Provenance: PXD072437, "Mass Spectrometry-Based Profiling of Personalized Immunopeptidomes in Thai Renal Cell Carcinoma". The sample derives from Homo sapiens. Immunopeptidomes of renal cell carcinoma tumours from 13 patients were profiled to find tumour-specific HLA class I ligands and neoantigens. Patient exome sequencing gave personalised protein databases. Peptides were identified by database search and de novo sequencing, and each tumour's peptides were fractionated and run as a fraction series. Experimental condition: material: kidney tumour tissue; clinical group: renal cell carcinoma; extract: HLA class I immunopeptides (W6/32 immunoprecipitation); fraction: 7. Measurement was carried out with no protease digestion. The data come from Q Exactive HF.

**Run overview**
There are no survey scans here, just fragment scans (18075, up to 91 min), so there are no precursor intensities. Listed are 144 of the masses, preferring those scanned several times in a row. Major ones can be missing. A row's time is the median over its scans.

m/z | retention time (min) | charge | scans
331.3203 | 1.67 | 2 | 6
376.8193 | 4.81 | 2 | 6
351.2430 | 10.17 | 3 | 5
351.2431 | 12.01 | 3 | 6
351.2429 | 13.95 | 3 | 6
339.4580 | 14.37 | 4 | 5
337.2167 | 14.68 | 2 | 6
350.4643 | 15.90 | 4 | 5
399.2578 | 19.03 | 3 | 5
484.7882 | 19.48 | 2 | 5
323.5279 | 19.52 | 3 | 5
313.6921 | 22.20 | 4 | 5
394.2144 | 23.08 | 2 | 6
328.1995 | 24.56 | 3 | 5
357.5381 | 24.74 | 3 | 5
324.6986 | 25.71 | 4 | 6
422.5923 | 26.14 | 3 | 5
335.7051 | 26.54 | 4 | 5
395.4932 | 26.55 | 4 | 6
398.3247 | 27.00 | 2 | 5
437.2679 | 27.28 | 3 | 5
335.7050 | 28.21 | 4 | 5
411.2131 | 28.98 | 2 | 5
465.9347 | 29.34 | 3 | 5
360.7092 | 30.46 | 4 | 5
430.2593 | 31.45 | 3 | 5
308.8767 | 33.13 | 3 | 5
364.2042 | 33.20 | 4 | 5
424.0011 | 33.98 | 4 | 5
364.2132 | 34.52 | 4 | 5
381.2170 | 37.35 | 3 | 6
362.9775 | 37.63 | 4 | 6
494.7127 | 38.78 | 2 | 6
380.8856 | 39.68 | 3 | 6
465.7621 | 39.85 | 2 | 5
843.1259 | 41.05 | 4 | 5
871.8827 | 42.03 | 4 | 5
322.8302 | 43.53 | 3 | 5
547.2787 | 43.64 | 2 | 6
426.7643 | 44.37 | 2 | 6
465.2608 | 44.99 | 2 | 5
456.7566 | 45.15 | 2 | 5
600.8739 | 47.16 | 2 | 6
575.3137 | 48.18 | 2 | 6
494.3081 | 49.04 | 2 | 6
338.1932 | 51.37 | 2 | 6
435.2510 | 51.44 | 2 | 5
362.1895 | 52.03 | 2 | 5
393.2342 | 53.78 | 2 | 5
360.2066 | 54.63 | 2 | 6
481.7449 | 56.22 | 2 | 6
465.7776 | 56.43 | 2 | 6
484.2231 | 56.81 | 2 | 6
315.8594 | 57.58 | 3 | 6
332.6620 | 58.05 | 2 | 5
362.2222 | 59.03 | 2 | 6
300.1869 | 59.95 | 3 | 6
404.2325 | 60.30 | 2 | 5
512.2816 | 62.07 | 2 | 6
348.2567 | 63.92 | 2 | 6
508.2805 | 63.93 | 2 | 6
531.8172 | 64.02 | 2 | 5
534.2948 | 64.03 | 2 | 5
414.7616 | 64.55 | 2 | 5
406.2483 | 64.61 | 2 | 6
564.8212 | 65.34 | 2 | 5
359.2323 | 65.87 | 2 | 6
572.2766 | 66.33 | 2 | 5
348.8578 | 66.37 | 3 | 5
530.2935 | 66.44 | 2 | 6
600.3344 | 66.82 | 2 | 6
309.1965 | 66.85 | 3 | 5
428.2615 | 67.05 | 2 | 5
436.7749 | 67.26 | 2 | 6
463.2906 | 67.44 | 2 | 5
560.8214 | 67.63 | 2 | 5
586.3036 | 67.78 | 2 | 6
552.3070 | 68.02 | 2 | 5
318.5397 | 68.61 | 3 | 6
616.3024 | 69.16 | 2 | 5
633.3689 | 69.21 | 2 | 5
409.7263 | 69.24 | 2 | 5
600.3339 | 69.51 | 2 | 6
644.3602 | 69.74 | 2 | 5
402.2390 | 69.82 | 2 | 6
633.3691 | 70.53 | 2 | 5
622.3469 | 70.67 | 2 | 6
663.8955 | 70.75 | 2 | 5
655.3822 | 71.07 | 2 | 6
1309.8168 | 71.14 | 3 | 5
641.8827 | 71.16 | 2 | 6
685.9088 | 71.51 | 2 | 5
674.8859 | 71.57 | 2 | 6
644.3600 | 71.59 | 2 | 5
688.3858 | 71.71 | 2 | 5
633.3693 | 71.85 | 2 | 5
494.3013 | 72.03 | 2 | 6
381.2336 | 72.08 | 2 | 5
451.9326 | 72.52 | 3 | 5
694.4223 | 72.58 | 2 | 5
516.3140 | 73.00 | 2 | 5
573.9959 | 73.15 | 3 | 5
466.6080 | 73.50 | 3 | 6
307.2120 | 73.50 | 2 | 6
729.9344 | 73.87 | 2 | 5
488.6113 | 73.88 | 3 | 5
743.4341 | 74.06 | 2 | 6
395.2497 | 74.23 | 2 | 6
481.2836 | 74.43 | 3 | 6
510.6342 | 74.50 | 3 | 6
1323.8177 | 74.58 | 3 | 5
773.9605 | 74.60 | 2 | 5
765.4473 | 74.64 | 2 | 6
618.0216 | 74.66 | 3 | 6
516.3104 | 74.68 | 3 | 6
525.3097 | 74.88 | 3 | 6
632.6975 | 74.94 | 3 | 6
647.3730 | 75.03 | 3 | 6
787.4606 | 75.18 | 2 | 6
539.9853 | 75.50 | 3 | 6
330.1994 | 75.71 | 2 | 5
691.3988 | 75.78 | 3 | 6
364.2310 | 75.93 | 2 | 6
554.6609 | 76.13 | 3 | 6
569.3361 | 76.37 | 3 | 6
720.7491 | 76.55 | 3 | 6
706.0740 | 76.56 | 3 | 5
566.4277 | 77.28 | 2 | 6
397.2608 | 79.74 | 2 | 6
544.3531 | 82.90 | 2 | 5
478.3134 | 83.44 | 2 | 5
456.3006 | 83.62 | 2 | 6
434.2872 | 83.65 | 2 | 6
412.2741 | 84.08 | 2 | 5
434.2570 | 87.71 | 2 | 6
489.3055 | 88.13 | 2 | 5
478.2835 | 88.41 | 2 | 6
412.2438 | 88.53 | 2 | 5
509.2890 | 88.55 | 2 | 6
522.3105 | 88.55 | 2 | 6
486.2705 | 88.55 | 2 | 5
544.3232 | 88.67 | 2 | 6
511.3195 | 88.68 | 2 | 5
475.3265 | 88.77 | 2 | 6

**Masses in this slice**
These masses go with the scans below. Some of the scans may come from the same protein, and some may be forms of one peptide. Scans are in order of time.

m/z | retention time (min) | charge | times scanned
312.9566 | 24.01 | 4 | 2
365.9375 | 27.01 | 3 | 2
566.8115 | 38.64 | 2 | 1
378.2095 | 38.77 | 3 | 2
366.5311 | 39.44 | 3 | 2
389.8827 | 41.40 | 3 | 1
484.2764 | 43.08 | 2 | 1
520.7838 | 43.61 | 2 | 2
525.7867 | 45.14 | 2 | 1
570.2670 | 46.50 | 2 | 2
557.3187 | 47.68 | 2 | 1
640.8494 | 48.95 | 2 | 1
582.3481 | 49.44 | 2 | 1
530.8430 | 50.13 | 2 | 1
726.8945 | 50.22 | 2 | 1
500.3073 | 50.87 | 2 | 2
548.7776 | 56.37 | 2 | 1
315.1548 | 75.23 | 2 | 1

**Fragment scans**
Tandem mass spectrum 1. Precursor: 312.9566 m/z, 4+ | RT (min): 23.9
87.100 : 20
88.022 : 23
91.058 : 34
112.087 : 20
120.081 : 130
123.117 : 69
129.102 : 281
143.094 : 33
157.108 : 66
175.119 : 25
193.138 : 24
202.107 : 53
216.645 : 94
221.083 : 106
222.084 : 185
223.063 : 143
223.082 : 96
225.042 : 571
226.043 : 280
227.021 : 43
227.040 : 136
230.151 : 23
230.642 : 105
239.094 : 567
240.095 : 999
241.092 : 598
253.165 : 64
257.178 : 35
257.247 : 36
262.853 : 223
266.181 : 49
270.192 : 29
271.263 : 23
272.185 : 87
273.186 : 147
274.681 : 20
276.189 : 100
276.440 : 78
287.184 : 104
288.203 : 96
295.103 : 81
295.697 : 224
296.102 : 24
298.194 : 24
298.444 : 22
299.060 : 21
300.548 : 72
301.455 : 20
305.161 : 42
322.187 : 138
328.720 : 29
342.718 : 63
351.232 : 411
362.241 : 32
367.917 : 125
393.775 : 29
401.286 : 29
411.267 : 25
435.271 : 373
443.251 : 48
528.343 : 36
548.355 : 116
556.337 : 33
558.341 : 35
First choice: RRFLKLLRF (99%)
From: NADH dehydrogenase [ubiquinone] 1 beta subcomplex subunit 5, mitochondrial (NDUFB5, O43674)
Annotated peaks:
- b5(2+), 351.232
- y3, 435.271
- y2, 322.187
- immonium F, 120.081
- y4, 548.355
- b3(2+), 230.642
- b4(2+), 287.184
- b6(3+), 272.185
- b2(2+), 157.108
- b5-NH3(2+), 342.718
- b3-NH3, 443.251
- y2-NH3, 305.161
- b4-NH3, 556.337
- immonium R-NH3, 112.087
- y4(2+), 274.681

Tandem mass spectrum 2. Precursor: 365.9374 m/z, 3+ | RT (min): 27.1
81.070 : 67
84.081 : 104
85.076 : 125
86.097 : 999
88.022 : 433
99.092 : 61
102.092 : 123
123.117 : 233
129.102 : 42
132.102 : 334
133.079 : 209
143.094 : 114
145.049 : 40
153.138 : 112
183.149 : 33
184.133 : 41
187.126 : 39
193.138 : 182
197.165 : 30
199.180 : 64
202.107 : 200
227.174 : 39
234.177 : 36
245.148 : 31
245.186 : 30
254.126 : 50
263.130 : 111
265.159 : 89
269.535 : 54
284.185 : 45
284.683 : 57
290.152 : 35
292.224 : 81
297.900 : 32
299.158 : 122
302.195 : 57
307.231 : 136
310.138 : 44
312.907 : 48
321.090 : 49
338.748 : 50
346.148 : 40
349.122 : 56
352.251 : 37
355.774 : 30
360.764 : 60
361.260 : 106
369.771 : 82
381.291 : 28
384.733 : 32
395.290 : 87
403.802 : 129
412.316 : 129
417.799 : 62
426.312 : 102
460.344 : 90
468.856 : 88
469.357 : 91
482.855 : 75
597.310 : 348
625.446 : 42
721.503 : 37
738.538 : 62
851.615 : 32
First choice: KRLVKILLL (95%)
From: Guanine nucleotide-binding protein subunit alpha-13 (GNA13, Q14344)
Annotated peaks:
- immonium L/I, 86.097
- y1, 132.102
- b6-NH3(2+), 361.260
- immonium K-NH3, 84.081
- b7(2+), 426.312
- b6(2+), 369.771
- b8(2+), 482.855
- b7-NH3(2+), 417.799
- b6, 738.538
- b6-H2O(2+), 360.764
- b5, 625.446
- y2-H2O, 227.174
- b6-NH3, 721.503
- b7, 851.615
- y2, 245.186

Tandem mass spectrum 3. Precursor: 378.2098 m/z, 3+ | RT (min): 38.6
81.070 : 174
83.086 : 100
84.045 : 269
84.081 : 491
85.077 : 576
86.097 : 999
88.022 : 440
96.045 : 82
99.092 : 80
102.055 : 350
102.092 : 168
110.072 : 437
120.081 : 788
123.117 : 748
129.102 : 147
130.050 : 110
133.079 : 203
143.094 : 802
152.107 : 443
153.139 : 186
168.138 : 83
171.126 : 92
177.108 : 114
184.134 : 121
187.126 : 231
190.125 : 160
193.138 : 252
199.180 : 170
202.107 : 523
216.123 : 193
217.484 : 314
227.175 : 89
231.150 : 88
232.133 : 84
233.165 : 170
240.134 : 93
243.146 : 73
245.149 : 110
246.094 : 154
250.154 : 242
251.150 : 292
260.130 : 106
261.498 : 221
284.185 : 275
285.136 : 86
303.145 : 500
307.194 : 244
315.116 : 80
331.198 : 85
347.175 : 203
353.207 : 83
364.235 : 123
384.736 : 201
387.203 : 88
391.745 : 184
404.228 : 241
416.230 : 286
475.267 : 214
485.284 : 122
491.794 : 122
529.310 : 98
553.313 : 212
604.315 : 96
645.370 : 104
First choice: KQFAEILHF (99%)
From: CYFIP-related Rac1 interactor B (CYRIB, Q9NUQ9)
Annotated peaks:
- immonium L/I, 86.097
- b2-H2O(2+), 120.081
- y2, 303.145
- immonium K-NH3, 84.081
- immonium H, 110.072
- immonium E, 102.055
- y3, 416.230
- immonium E-H2O, 84.045
- b3, 404.228
- b4, 475.267
- int. ILH, 364.235
- y4, 529.310
- b5, 604.315
- b2-NH3, 240.134
- b3-NH3, 387.203
- y2-H2O, 285.136

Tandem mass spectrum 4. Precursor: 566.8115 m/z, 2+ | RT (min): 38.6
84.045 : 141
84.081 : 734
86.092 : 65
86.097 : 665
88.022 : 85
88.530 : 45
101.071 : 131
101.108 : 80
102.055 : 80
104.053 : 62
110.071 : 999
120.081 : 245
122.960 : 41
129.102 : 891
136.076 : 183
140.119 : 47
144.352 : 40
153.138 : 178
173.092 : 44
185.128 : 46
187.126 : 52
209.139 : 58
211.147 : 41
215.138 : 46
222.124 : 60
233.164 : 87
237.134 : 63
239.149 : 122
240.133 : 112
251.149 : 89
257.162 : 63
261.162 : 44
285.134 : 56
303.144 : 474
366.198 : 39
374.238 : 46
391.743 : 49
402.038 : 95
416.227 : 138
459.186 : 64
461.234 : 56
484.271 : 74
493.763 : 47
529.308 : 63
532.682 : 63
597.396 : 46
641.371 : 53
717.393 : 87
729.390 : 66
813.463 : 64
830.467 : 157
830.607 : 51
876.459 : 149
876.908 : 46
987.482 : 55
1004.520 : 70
The same neutral mass as scan 3, in a different charge state and at about the same time. The peaks in common include scan 3's y2, y3 and y4.
First choice: KQFAEILHF (99%)
From: CYFIP-related Rac1 interactor B (CYRIB, Q9NUQ9)
Annotated peaks:
- immonium H, 110.071
- immonium K-NH3, 84.081
- immonium L/I, 86.097
- y2, 303.144
- immonium F, 120.081
- b7, 830.467
- y7, 876.459
- immonium E-H2O, 84.045
- y3, 416.227
- immonium Q, 101.071
- b2-H2O, 239.149
- b2-NH3, 240.133
- int. LH, 251.149
- b6, 717.393
- a1, 101.108
- immonium E, 102.055
- b8(2+), 484.271
- y8, 1004.520
- y6, 729.390
- y4, 529.308
- b2, 257.162
- y2-H2O, 285.134
- y8-NH3, 987.482
- y8-H2O(2+), 493.763

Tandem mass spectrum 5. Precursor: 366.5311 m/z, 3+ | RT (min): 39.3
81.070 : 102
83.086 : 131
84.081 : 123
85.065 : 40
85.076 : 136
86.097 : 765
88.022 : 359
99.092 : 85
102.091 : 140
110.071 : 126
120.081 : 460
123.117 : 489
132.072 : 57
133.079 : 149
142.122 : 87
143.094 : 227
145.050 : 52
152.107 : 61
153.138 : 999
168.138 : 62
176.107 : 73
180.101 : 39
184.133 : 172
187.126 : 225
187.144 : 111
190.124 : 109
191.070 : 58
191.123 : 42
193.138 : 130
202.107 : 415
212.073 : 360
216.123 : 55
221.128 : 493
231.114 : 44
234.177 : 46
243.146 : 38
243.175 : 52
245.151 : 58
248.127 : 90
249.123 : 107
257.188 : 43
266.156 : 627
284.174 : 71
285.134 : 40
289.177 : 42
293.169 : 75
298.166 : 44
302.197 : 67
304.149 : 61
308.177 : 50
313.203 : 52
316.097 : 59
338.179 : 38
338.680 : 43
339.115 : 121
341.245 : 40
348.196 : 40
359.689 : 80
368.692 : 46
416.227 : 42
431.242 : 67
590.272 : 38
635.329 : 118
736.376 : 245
First choice: LTFTGFFHK (70%); something else (30%)
From: Polycomb protein SUZ12 (SUZ12, Q15022), if the peptide is right
Annotated peaks:
- immonium L/I, 86.097
- immonium F, 120.081
- y6, 736.376
- immonium H, 110.071
- immonium K-NH3, 84.081
- y5, 635.329
- a2, 187.144
- y6-H2O(2+), 359.689
- y2, 284.174
- y3, 431.242
- y3(2+), 216.123
- y6(2+), 368.692

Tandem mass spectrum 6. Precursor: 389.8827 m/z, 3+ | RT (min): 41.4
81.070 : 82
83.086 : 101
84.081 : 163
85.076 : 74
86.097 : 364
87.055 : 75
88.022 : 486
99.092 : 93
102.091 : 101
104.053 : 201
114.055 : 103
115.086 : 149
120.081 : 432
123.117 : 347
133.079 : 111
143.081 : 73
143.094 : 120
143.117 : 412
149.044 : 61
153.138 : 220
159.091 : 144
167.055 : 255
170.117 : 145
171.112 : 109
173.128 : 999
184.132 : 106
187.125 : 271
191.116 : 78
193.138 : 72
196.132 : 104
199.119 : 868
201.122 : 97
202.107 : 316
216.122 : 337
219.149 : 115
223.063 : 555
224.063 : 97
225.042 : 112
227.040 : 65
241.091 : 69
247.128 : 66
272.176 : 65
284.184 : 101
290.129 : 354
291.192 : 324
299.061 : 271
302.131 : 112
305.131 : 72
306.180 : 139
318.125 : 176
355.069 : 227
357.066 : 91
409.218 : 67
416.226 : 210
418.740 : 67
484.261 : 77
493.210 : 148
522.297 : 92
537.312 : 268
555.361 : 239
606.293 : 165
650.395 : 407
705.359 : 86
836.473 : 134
First choice: SLMWLSFRK (95%)
From: Vitamin K epoxide reductase complex subunit 1 (VKORC1, Q9BQB6)
Annotated peaks:
- a2, 173.128
- immonium F, 120.081
- y5, 650.395
- immonium L/I, 86.097
- y4, 537.312
- immonium M, 104.053
- immonium K-NH3, 84.081
- immonium W, 159.091
- y6, 836.473
- b2, 201.122
- y7(2+), 484.261
- y6(2+), 418.740

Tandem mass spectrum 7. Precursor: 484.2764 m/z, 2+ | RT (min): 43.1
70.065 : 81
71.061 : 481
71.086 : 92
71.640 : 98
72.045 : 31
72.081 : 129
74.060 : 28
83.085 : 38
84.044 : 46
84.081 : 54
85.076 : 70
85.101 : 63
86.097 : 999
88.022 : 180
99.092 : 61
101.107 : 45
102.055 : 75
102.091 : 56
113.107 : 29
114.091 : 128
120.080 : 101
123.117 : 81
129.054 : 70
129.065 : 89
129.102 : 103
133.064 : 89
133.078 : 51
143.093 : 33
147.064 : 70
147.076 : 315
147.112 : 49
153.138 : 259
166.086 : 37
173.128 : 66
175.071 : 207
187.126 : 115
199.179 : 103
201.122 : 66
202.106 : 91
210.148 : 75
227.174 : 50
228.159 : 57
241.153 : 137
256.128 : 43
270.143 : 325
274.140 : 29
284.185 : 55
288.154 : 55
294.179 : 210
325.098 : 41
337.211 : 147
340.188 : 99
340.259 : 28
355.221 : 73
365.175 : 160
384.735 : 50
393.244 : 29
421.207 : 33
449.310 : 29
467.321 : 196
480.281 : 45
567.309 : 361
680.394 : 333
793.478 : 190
First choice: SSLLSSVFK (99%)
From: Uncharacterized aarF domain-containing protein kinase 2 (ADCK2, Q7Z695)
Annotated peaks:
- immonium L/I, 86.097
- y5, 567.309
- y6, 680.394
- b3-H2O, 270.143
- a2, 147.076
- y2, 294.179
- b2, 175.071
- y7, 793.478
- immonium V, 72.081
- y1-H2O, 129.102
- int. LL-CO, 199.179
- immonium F, 120.080
- int. SL-CO, 173.128
- int. SL, 201.122
- b3, 288.154
- immonium K-NH3, 84.081
- int. LL, 227.174
- y1, 147.112
- immonium K, 101.107
- y4, 480.281
- int. SSV-H2O, 256.128
- int. SSVF, 421.207
- int. SSV, 274.140
- y3, 393.244

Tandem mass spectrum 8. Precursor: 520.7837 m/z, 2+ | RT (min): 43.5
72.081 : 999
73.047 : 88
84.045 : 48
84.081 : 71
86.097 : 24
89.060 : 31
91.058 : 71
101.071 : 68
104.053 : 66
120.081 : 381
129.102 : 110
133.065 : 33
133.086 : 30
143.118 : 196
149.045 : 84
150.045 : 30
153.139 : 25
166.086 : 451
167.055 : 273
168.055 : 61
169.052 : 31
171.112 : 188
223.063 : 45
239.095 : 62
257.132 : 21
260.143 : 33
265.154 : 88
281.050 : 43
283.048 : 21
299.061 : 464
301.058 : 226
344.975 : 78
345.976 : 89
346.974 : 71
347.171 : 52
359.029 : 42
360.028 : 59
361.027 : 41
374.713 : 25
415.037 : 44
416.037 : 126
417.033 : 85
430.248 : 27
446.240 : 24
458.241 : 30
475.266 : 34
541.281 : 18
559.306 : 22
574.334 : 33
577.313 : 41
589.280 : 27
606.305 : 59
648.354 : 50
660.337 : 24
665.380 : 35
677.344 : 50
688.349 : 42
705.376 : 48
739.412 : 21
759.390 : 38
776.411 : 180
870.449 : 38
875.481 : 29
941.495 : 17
First choice: VAMKFAQVF (99%)
From: Sterol O-acyltransferase 1 (SOAT1, P35610)
Annotated peaks:
- immonium V, 72.081
- y1, 166.086
- immonium F, 120.081
- a2, 143.118
- b2, 171.112
- b7, 776.411
- y2, 265.154
- immonium K-NH3, 84.081
- immonium Q, 101.071
- immonium M, 104.053
- int. FAQ, 347.171
- b6, 648.354
- immonium Q-NH3, 84.045
- b5, 577.313
- y7, 870.449
- b7-NH3, 759.390
- int. KFAQ, 475.266
- int. MK, 260.143
- b8, 875.481
- b4, 430.248
- y4-H2O, 446.240
- b5-H2O, 559.306
- y6, 739.412
- y8, 941.495

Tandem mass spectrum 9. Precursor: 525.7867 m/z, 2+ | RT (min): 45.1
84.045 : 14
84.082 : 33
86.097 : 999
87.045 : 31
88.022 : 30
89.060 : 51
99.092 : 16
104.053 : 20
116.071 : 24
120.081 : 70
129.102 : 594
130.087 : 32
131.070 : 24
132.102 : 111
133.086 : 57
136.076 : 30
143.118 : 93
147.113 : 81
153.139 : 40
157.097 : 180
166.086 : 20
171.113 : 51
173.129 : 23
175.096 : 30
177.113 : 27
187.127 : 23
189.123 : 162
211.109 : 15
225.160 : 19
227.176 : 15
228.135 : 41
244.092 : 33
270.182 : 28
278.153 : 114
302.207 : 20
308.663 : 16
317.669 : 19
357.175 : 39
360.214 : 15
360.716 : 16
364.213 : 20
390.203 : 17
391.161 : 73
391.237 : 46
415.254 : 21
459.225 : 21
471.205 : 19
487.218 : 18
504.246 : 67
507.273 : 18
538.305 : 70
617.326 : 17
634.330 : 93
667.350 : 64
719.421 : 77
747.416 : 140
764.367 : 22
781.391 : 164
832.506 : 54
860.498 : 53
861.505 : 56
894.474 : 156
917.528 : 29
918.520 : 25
First choice: GVLNEFIMK (99%)
From: Protein DOP1A (DOP1A, Q5JWR5)
Annotated peaks:
- immonium L/I, 86.097
- a2, 129.102
- b2, 157.097
- y6, 781.391
- y7, 894.474
- y2, 278.153
- y1, 147.113
- int. NEF, 391.161
- y4, 538.305
- immonium F, 120.081
- int. LNEF, 504.246
- y5, 667.350
- y3, 391.237
- int. LN, 228.135
- int. LNE, 357.175
- int. NE, 244.092
- immonium K-NH3, 84.082
- y1-NH3, 130.087
- b3, 270.182
- y6-NH3, 764.367
- immonium M, 104.053
- int. EFI, 390.203
- immonium E-H2O, 84.045

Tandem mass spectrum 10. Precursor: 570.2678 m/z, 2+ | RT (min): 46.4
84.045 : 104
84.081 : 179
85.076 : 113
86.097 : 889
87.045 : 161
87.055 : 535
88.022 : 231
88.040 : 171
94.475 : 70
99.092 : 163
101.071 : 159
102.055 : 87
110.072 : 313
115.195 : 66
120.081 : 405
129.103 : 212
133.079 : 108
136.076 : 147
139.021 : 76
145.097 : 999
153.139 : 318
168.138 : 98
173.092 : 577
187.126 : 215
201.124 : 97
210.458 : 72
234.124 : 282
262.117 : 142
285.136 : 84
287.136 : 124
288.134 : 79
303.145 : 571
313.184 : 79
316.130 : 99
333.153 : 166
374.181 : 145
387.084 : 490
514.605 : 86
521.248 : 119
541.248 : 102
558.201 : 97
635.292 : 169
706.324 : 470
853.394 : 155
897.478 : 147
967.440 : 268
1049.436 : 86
First choice: TANFANFAHF (99%)
From: Arf-GAP domain and FG repeat-containing protein 1 (AGFG1, P52594)
Annotated peaks:
- a2, 145.097
- b2, 173.092
- y2, 303.145
- immonium N, 87.055
- y6, 706.324
- immonium F, 120.081
- immonium H, 110.072
- int. NF-CO, 234.124
- y8, 967.440
- y5, 635.292
- int. ANF, 333.153
- y7, 853.394
- y3, 374.181
- int. NF, 262.117
- b3, 287.136
- y4, 521.248
- y2-H2O, 285.136

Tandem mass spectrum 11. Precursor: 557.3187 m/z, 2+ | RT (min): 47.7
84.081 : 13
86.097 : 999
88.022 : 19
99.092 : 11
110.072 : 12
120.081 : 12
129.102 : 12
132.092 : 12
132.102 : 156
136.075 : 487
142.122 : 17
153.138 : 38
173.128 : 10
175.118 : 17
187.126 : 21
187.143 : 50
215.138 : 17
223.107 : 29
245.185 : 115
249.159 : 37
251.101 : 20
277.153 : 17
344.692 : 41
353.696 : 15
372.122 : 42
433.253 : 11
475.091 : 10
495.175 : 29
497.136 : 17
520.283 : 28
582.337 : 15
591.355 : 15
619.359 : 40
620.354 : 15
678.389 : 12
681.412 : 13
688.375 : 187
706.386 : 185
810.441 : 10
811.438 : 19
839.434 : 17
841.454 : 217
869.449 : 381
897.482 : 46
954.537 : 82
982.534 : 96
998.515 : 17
First choice: RLYSVSYLL (99%)
From: Filamin-A (FLNA, P21333)
Annotated peaks:
- immonium L/I, 86.097
- immonium Y, 136.075
- b7, 869.449
- a7, 841.454
- b6-H2O, 688.375
- b6, 706.386
- y1, 132.102
- y2, 245.185
- b8, 982.534
- a8, 954.537
- b6-H2O(2+), 344.692
- b5, 619.359
- int. LY-CO, 249.159
- int. YS-CO, 223.107
- b4, 520.283
- int. YS, 251.101
- int. LY, 277.153
- b6(2+), 353.696
- a6, 678.389
- b3, 433.253

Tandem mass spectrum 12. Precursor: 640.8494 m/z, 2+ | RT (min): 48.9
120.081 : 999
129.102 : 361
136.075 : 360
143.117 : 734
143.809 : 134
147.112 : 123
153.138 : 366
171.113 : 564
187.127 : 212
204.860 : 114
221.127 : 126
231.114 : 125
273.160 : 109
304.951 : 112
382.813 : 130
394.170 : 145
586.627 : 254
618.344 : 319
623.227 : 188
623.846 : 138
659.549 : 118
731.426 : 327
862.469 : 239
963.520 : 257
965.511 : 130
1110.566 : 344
First choice: AVFTMITEQLK (99%)
From: Nardilysin (NRDC, O43847)
Annotated peaks:
- immonium F, 120.081
- a2, 143.117
- b2, 171.113
- y1-H2O, 129.102
- y6, 731.426
- y5, 618.344
- y8, 963.520
- y7, 862.469
- y1, 147.112

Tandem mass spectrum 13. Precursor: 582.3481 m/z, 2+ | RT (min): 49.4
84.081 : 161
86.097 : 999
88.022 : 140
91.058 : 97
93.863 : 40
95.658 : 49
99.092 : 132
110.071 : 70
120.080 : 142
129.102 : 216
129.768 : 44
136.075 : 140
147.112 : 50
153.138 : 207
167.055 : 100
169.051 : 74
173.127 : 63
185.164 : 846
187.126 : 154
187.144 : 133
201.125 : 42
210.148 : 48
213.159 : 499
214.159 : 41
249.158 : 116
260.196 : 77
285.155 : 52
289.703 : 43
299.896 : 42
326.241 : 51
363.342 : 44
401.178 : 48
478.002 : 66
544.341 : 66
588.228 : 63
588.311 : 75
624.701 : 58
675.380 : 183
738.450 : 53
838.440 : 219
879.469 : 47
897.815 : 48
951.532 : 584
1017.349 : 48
First choice: IVLYMNGILK (99%)
From: Lymphocyte function-associated antigen 3 (CD58, P19256)
Annotated peaks:
- immonium L/I, 86.097
- a2, 185.164
- y8, 951.532
- b2, 213.159
- y7, 838.440
- y1-H2O, 129.102
- y6, 675.380
- immonium K-NH3, 84.081
- immonium Y, 136.075
- y2, 260.196
- y5, 544.341
- int. NGI, 285.155
- b3, 326.241
- y1, 147.112

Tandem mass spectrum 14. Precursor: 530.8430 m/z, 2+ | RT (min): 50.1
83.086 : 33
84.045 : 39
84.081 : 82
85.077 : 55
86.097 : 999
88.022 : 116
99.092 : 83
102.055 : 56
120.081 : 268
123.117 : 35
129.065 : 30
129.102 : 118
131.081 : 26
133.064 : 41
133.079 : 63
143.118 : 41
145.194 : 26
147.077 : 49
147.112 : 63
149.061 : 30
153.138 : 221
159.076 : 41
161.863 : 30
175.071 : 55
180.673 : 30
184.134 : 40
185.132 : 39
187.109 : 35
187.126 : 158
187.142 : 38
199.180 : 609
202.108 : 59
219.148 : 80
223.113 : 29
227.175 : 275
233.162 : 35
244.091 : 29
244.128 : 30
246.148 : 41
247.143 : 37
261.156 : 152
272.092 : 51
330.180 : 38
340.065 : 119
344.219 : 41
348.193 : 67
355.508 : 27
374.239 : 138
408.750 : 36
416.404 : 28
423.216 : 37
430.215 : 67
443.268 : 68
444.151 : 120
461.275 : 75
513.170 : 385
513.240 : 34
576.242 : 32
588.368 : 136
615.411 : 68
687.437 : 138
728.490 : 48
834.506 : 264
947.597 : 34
First choice: ILFSLLQKV (70%); something else (30%)
From: TBC1 domain family member 10A (TBC1D10A, Q9BXI6), if the peptide is right
Annotated peaks:
- immonium L/I, 86.097
- a2, 199.180
- b2, 227.175
- immonium F, 120.081
- y7, 834.506
- b3, 374.239
- b6, 687.437
- immonium K-NH3, 84.081
- b4, 461.275
- b4-H2O, 443.268
- int. LFS, 348.193
- y6(2+), 344.219
- immonium Q-NH3, 84.045
- int. LFS-H2O, 330.180
- y7-H2O(2+), 408.750
- y8, 947.597

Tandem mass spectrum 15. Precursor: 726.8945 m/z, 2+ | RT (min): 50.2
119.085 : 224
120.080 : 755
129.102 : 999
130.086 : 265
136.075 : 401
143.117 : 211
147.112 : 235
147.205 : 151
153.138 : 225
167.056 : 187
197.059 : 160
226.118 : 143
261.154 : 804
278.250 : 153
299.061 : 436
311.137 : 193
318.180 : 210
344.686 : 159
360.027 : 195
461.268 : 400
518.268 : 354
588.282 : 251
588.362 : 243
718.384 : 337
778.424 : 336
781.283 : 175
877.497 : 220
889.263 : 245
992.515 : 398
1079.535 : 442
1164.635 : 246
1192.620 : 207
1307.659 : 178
First choice: RVFDFLVDSINK (99%)
From: Unconventional myosin-Ie (MYO1E, Q12965)
Annotated peaks:
- y1-H2O, 129.102
- y2, 261.154
- immonium F, 120.080
- b9, 1079.535
- y4, 461.268
- b8, 992.515
- b4, 518.268
- parent-NH3(2+), 718.384
- b6, 778.424
- y1-NH3, 130.086
- a10, 1164.635
- y1, 147.112
- b7, 877.497
- b10, 1192.620

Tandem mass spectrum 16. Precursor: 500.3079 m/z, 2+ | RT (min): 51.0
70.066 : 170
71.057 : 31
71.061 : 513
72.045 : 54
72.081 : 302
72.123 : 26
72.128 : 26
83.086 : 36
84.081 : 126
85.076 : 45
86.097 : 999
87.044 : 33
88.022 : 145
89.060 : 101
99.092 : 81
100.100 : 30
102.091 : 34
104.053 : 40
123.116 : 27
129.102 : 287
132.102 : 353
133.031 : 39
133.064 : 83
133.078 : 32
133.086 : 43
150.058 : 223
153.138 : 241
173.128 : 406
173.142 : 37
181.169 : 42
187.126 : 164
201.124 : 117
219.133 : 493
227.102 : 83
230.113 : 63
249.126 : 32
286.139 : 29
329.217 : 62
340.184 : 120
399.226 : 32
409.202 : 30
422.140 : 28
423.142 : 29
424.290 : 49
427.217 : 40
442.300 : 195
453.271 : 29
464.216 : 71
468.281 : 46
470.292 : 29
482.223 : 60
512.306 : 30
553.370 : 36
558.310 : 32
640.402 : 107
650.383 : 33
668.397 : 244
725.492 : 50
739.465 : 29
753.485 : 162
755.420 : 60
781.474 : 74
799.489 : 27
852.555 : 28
First choice: SLKIPEISI (99%)
From: Filamin-A (FLNA, P21333)
Annotated peaks:
- immonium L/I, 86.097
- y2, 219.133
- a2, 173.128
- y1, 132.102
- b6, 668.397
- b4, 442.300
- immonium P, 70.066
- a7, 753.485
- immonium K-NH3, 84.081
- int. IPE, 340.184
- b2, 201.124
- a6, 640.402
- int. PE, 227.102
- b7, 781.474
- b3, 329.217
- b4-H2O, 424.290
- int. KIPE, 468.281
- int. PEIS, 427.217
- b6-H2O, 650.383
- y5, 558.310
- int. IPEI, 453.271
- y7, 799.489

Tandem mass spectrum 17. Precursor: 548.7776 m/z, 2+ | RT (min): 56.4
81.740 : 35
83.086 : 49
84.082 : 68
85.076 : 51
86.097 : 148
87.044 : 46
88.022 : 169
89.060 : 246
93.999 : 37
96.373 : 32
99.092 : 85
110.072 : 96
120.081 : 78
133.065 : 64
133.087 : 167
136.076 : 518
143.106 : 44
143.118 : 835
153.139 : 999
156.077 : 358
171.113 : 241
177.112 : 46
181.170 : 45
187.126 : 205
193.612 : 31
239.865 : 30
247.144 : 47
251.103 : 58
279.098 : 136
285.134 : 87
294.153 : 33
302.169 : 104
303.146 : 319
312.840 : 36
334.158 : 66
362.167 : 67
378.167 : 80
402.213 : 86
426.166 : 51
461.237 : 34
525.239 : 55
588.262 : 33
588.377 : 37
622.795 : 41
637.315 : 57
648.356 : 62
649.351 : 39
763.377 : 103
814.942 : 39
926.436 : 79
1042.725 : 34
First choice: AVYDVFVFH (99%)
From: Protein O-mannosyl-transferase TMTC2 (TMTC2, Q8N394)
Annotated peaks:
- a2, 143.118
- immonium Y, 136.076
- y1, 156.077
- y2, 303.146
- b2, 171.113
- int. YD, 279.098
- y6, 763.377
- immonium H, 110.072
- y2-H2O, 285.134
- y3, 402.213
- int. VYD, 378.167
- y7, 926.436
- immonium F, 120.081
- y5, 648.356
- int. YD-CO, 251.103
- int. YDVF, 525.239
- int. VF, 247.144
- int. DVFV, 461.237

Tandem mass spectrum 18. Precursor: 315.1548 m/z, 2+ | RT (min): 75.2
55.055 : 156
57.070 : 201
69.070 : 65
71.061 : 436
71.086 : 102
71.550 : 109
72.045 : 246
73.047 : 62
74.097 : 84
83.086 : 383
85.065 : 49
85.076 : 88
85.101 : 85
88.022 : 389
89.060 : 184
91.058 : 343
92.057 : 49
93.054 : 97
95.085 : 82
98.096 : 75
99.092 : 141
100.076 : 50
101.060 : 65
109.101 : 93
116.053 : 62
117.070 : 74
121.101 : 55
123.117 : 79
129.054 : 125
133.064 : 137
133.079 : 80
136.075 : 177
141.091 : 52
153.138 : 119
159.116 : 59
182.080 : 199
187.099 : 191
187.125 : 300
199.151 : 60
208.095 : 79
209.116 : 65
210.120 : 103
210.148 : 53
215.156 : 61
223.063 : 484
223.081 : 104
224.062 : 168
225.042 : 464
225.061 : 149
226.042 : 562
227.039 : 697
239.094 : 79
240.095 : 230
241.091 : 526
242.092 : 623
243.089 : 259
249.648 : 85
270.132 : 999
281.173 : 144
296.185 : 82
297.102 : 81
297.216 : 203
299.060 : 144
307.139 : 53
First choice: no confident match

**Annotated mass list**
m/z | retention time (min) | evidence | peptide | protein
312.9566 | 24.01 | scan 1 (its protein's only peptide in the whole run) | RRFLKLLRF | NDUFB5 (rests on one peptide)
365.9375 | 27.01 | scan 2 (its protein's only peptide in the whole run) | KRLVKILLL | GNA13 (rests on one peptide)
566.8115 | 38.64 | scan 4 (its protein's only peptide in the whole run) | KQFAEILHF | CYRIB (rests on one peptide)
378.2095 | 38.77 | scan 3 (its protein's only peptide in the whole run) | KQFAEILHF | CYRIB (rests on one peptide)
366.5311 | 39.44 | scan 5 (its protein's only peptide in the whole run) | LTFTGFFHK (uncertain) | SUZ12, if the peptide is right (rests on one peptide)
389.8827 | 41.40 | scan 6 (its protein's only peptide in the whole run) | SLMWLSFRK | VKORC1 (rests on one peptide)
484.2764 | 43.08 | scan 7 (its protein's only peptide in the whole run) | SSLLSSVFK | ADCK2 (rests on one peptide)
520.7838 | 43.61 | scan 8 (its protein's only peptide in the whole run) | VAMKFAQVF | SOAT1 (rests on one peptide)
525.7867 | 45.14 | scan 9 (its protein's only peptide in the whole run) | GVLNEFIMK | DOP1A (rests on one peptide)
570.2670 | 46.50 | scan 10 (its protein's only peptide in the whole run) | TANFANFAHF | AGFG1 (rests on one peptide)
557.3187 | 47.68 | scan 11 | RLYSVSYLL | FLNA
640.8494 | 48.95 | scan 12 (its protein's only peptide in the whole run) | AVFTMITEQLK | NRDC (rests on one peptide)
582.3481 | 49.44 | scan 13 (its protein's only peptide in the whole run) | IVLYMNGILK | CD58 (rests on one peptide)
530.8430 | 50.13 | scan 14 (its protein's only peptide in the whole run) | ILFSLLQKV (uncertain) | TBC1D10A, if the peptide is right (rests on one peptide)
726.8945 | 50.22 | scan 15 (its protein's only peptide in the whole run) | RVFDFLVDSINK | MYO1E (rests on one peptide)
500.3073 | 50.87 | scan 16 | SLKIPEISI | FLNA
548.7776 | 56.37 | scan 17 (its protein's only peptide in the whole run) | AVYDVFVFH | TMTC2 (rests on one peptide)
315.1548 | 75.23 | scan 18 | unknown | -

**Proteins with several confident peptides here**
- Scans 11 and 16: 2 peptides of Filamin-A (FLNA, P21333). These scans cover residues 2163-2171 and 2612-2620 of its 2647 residues.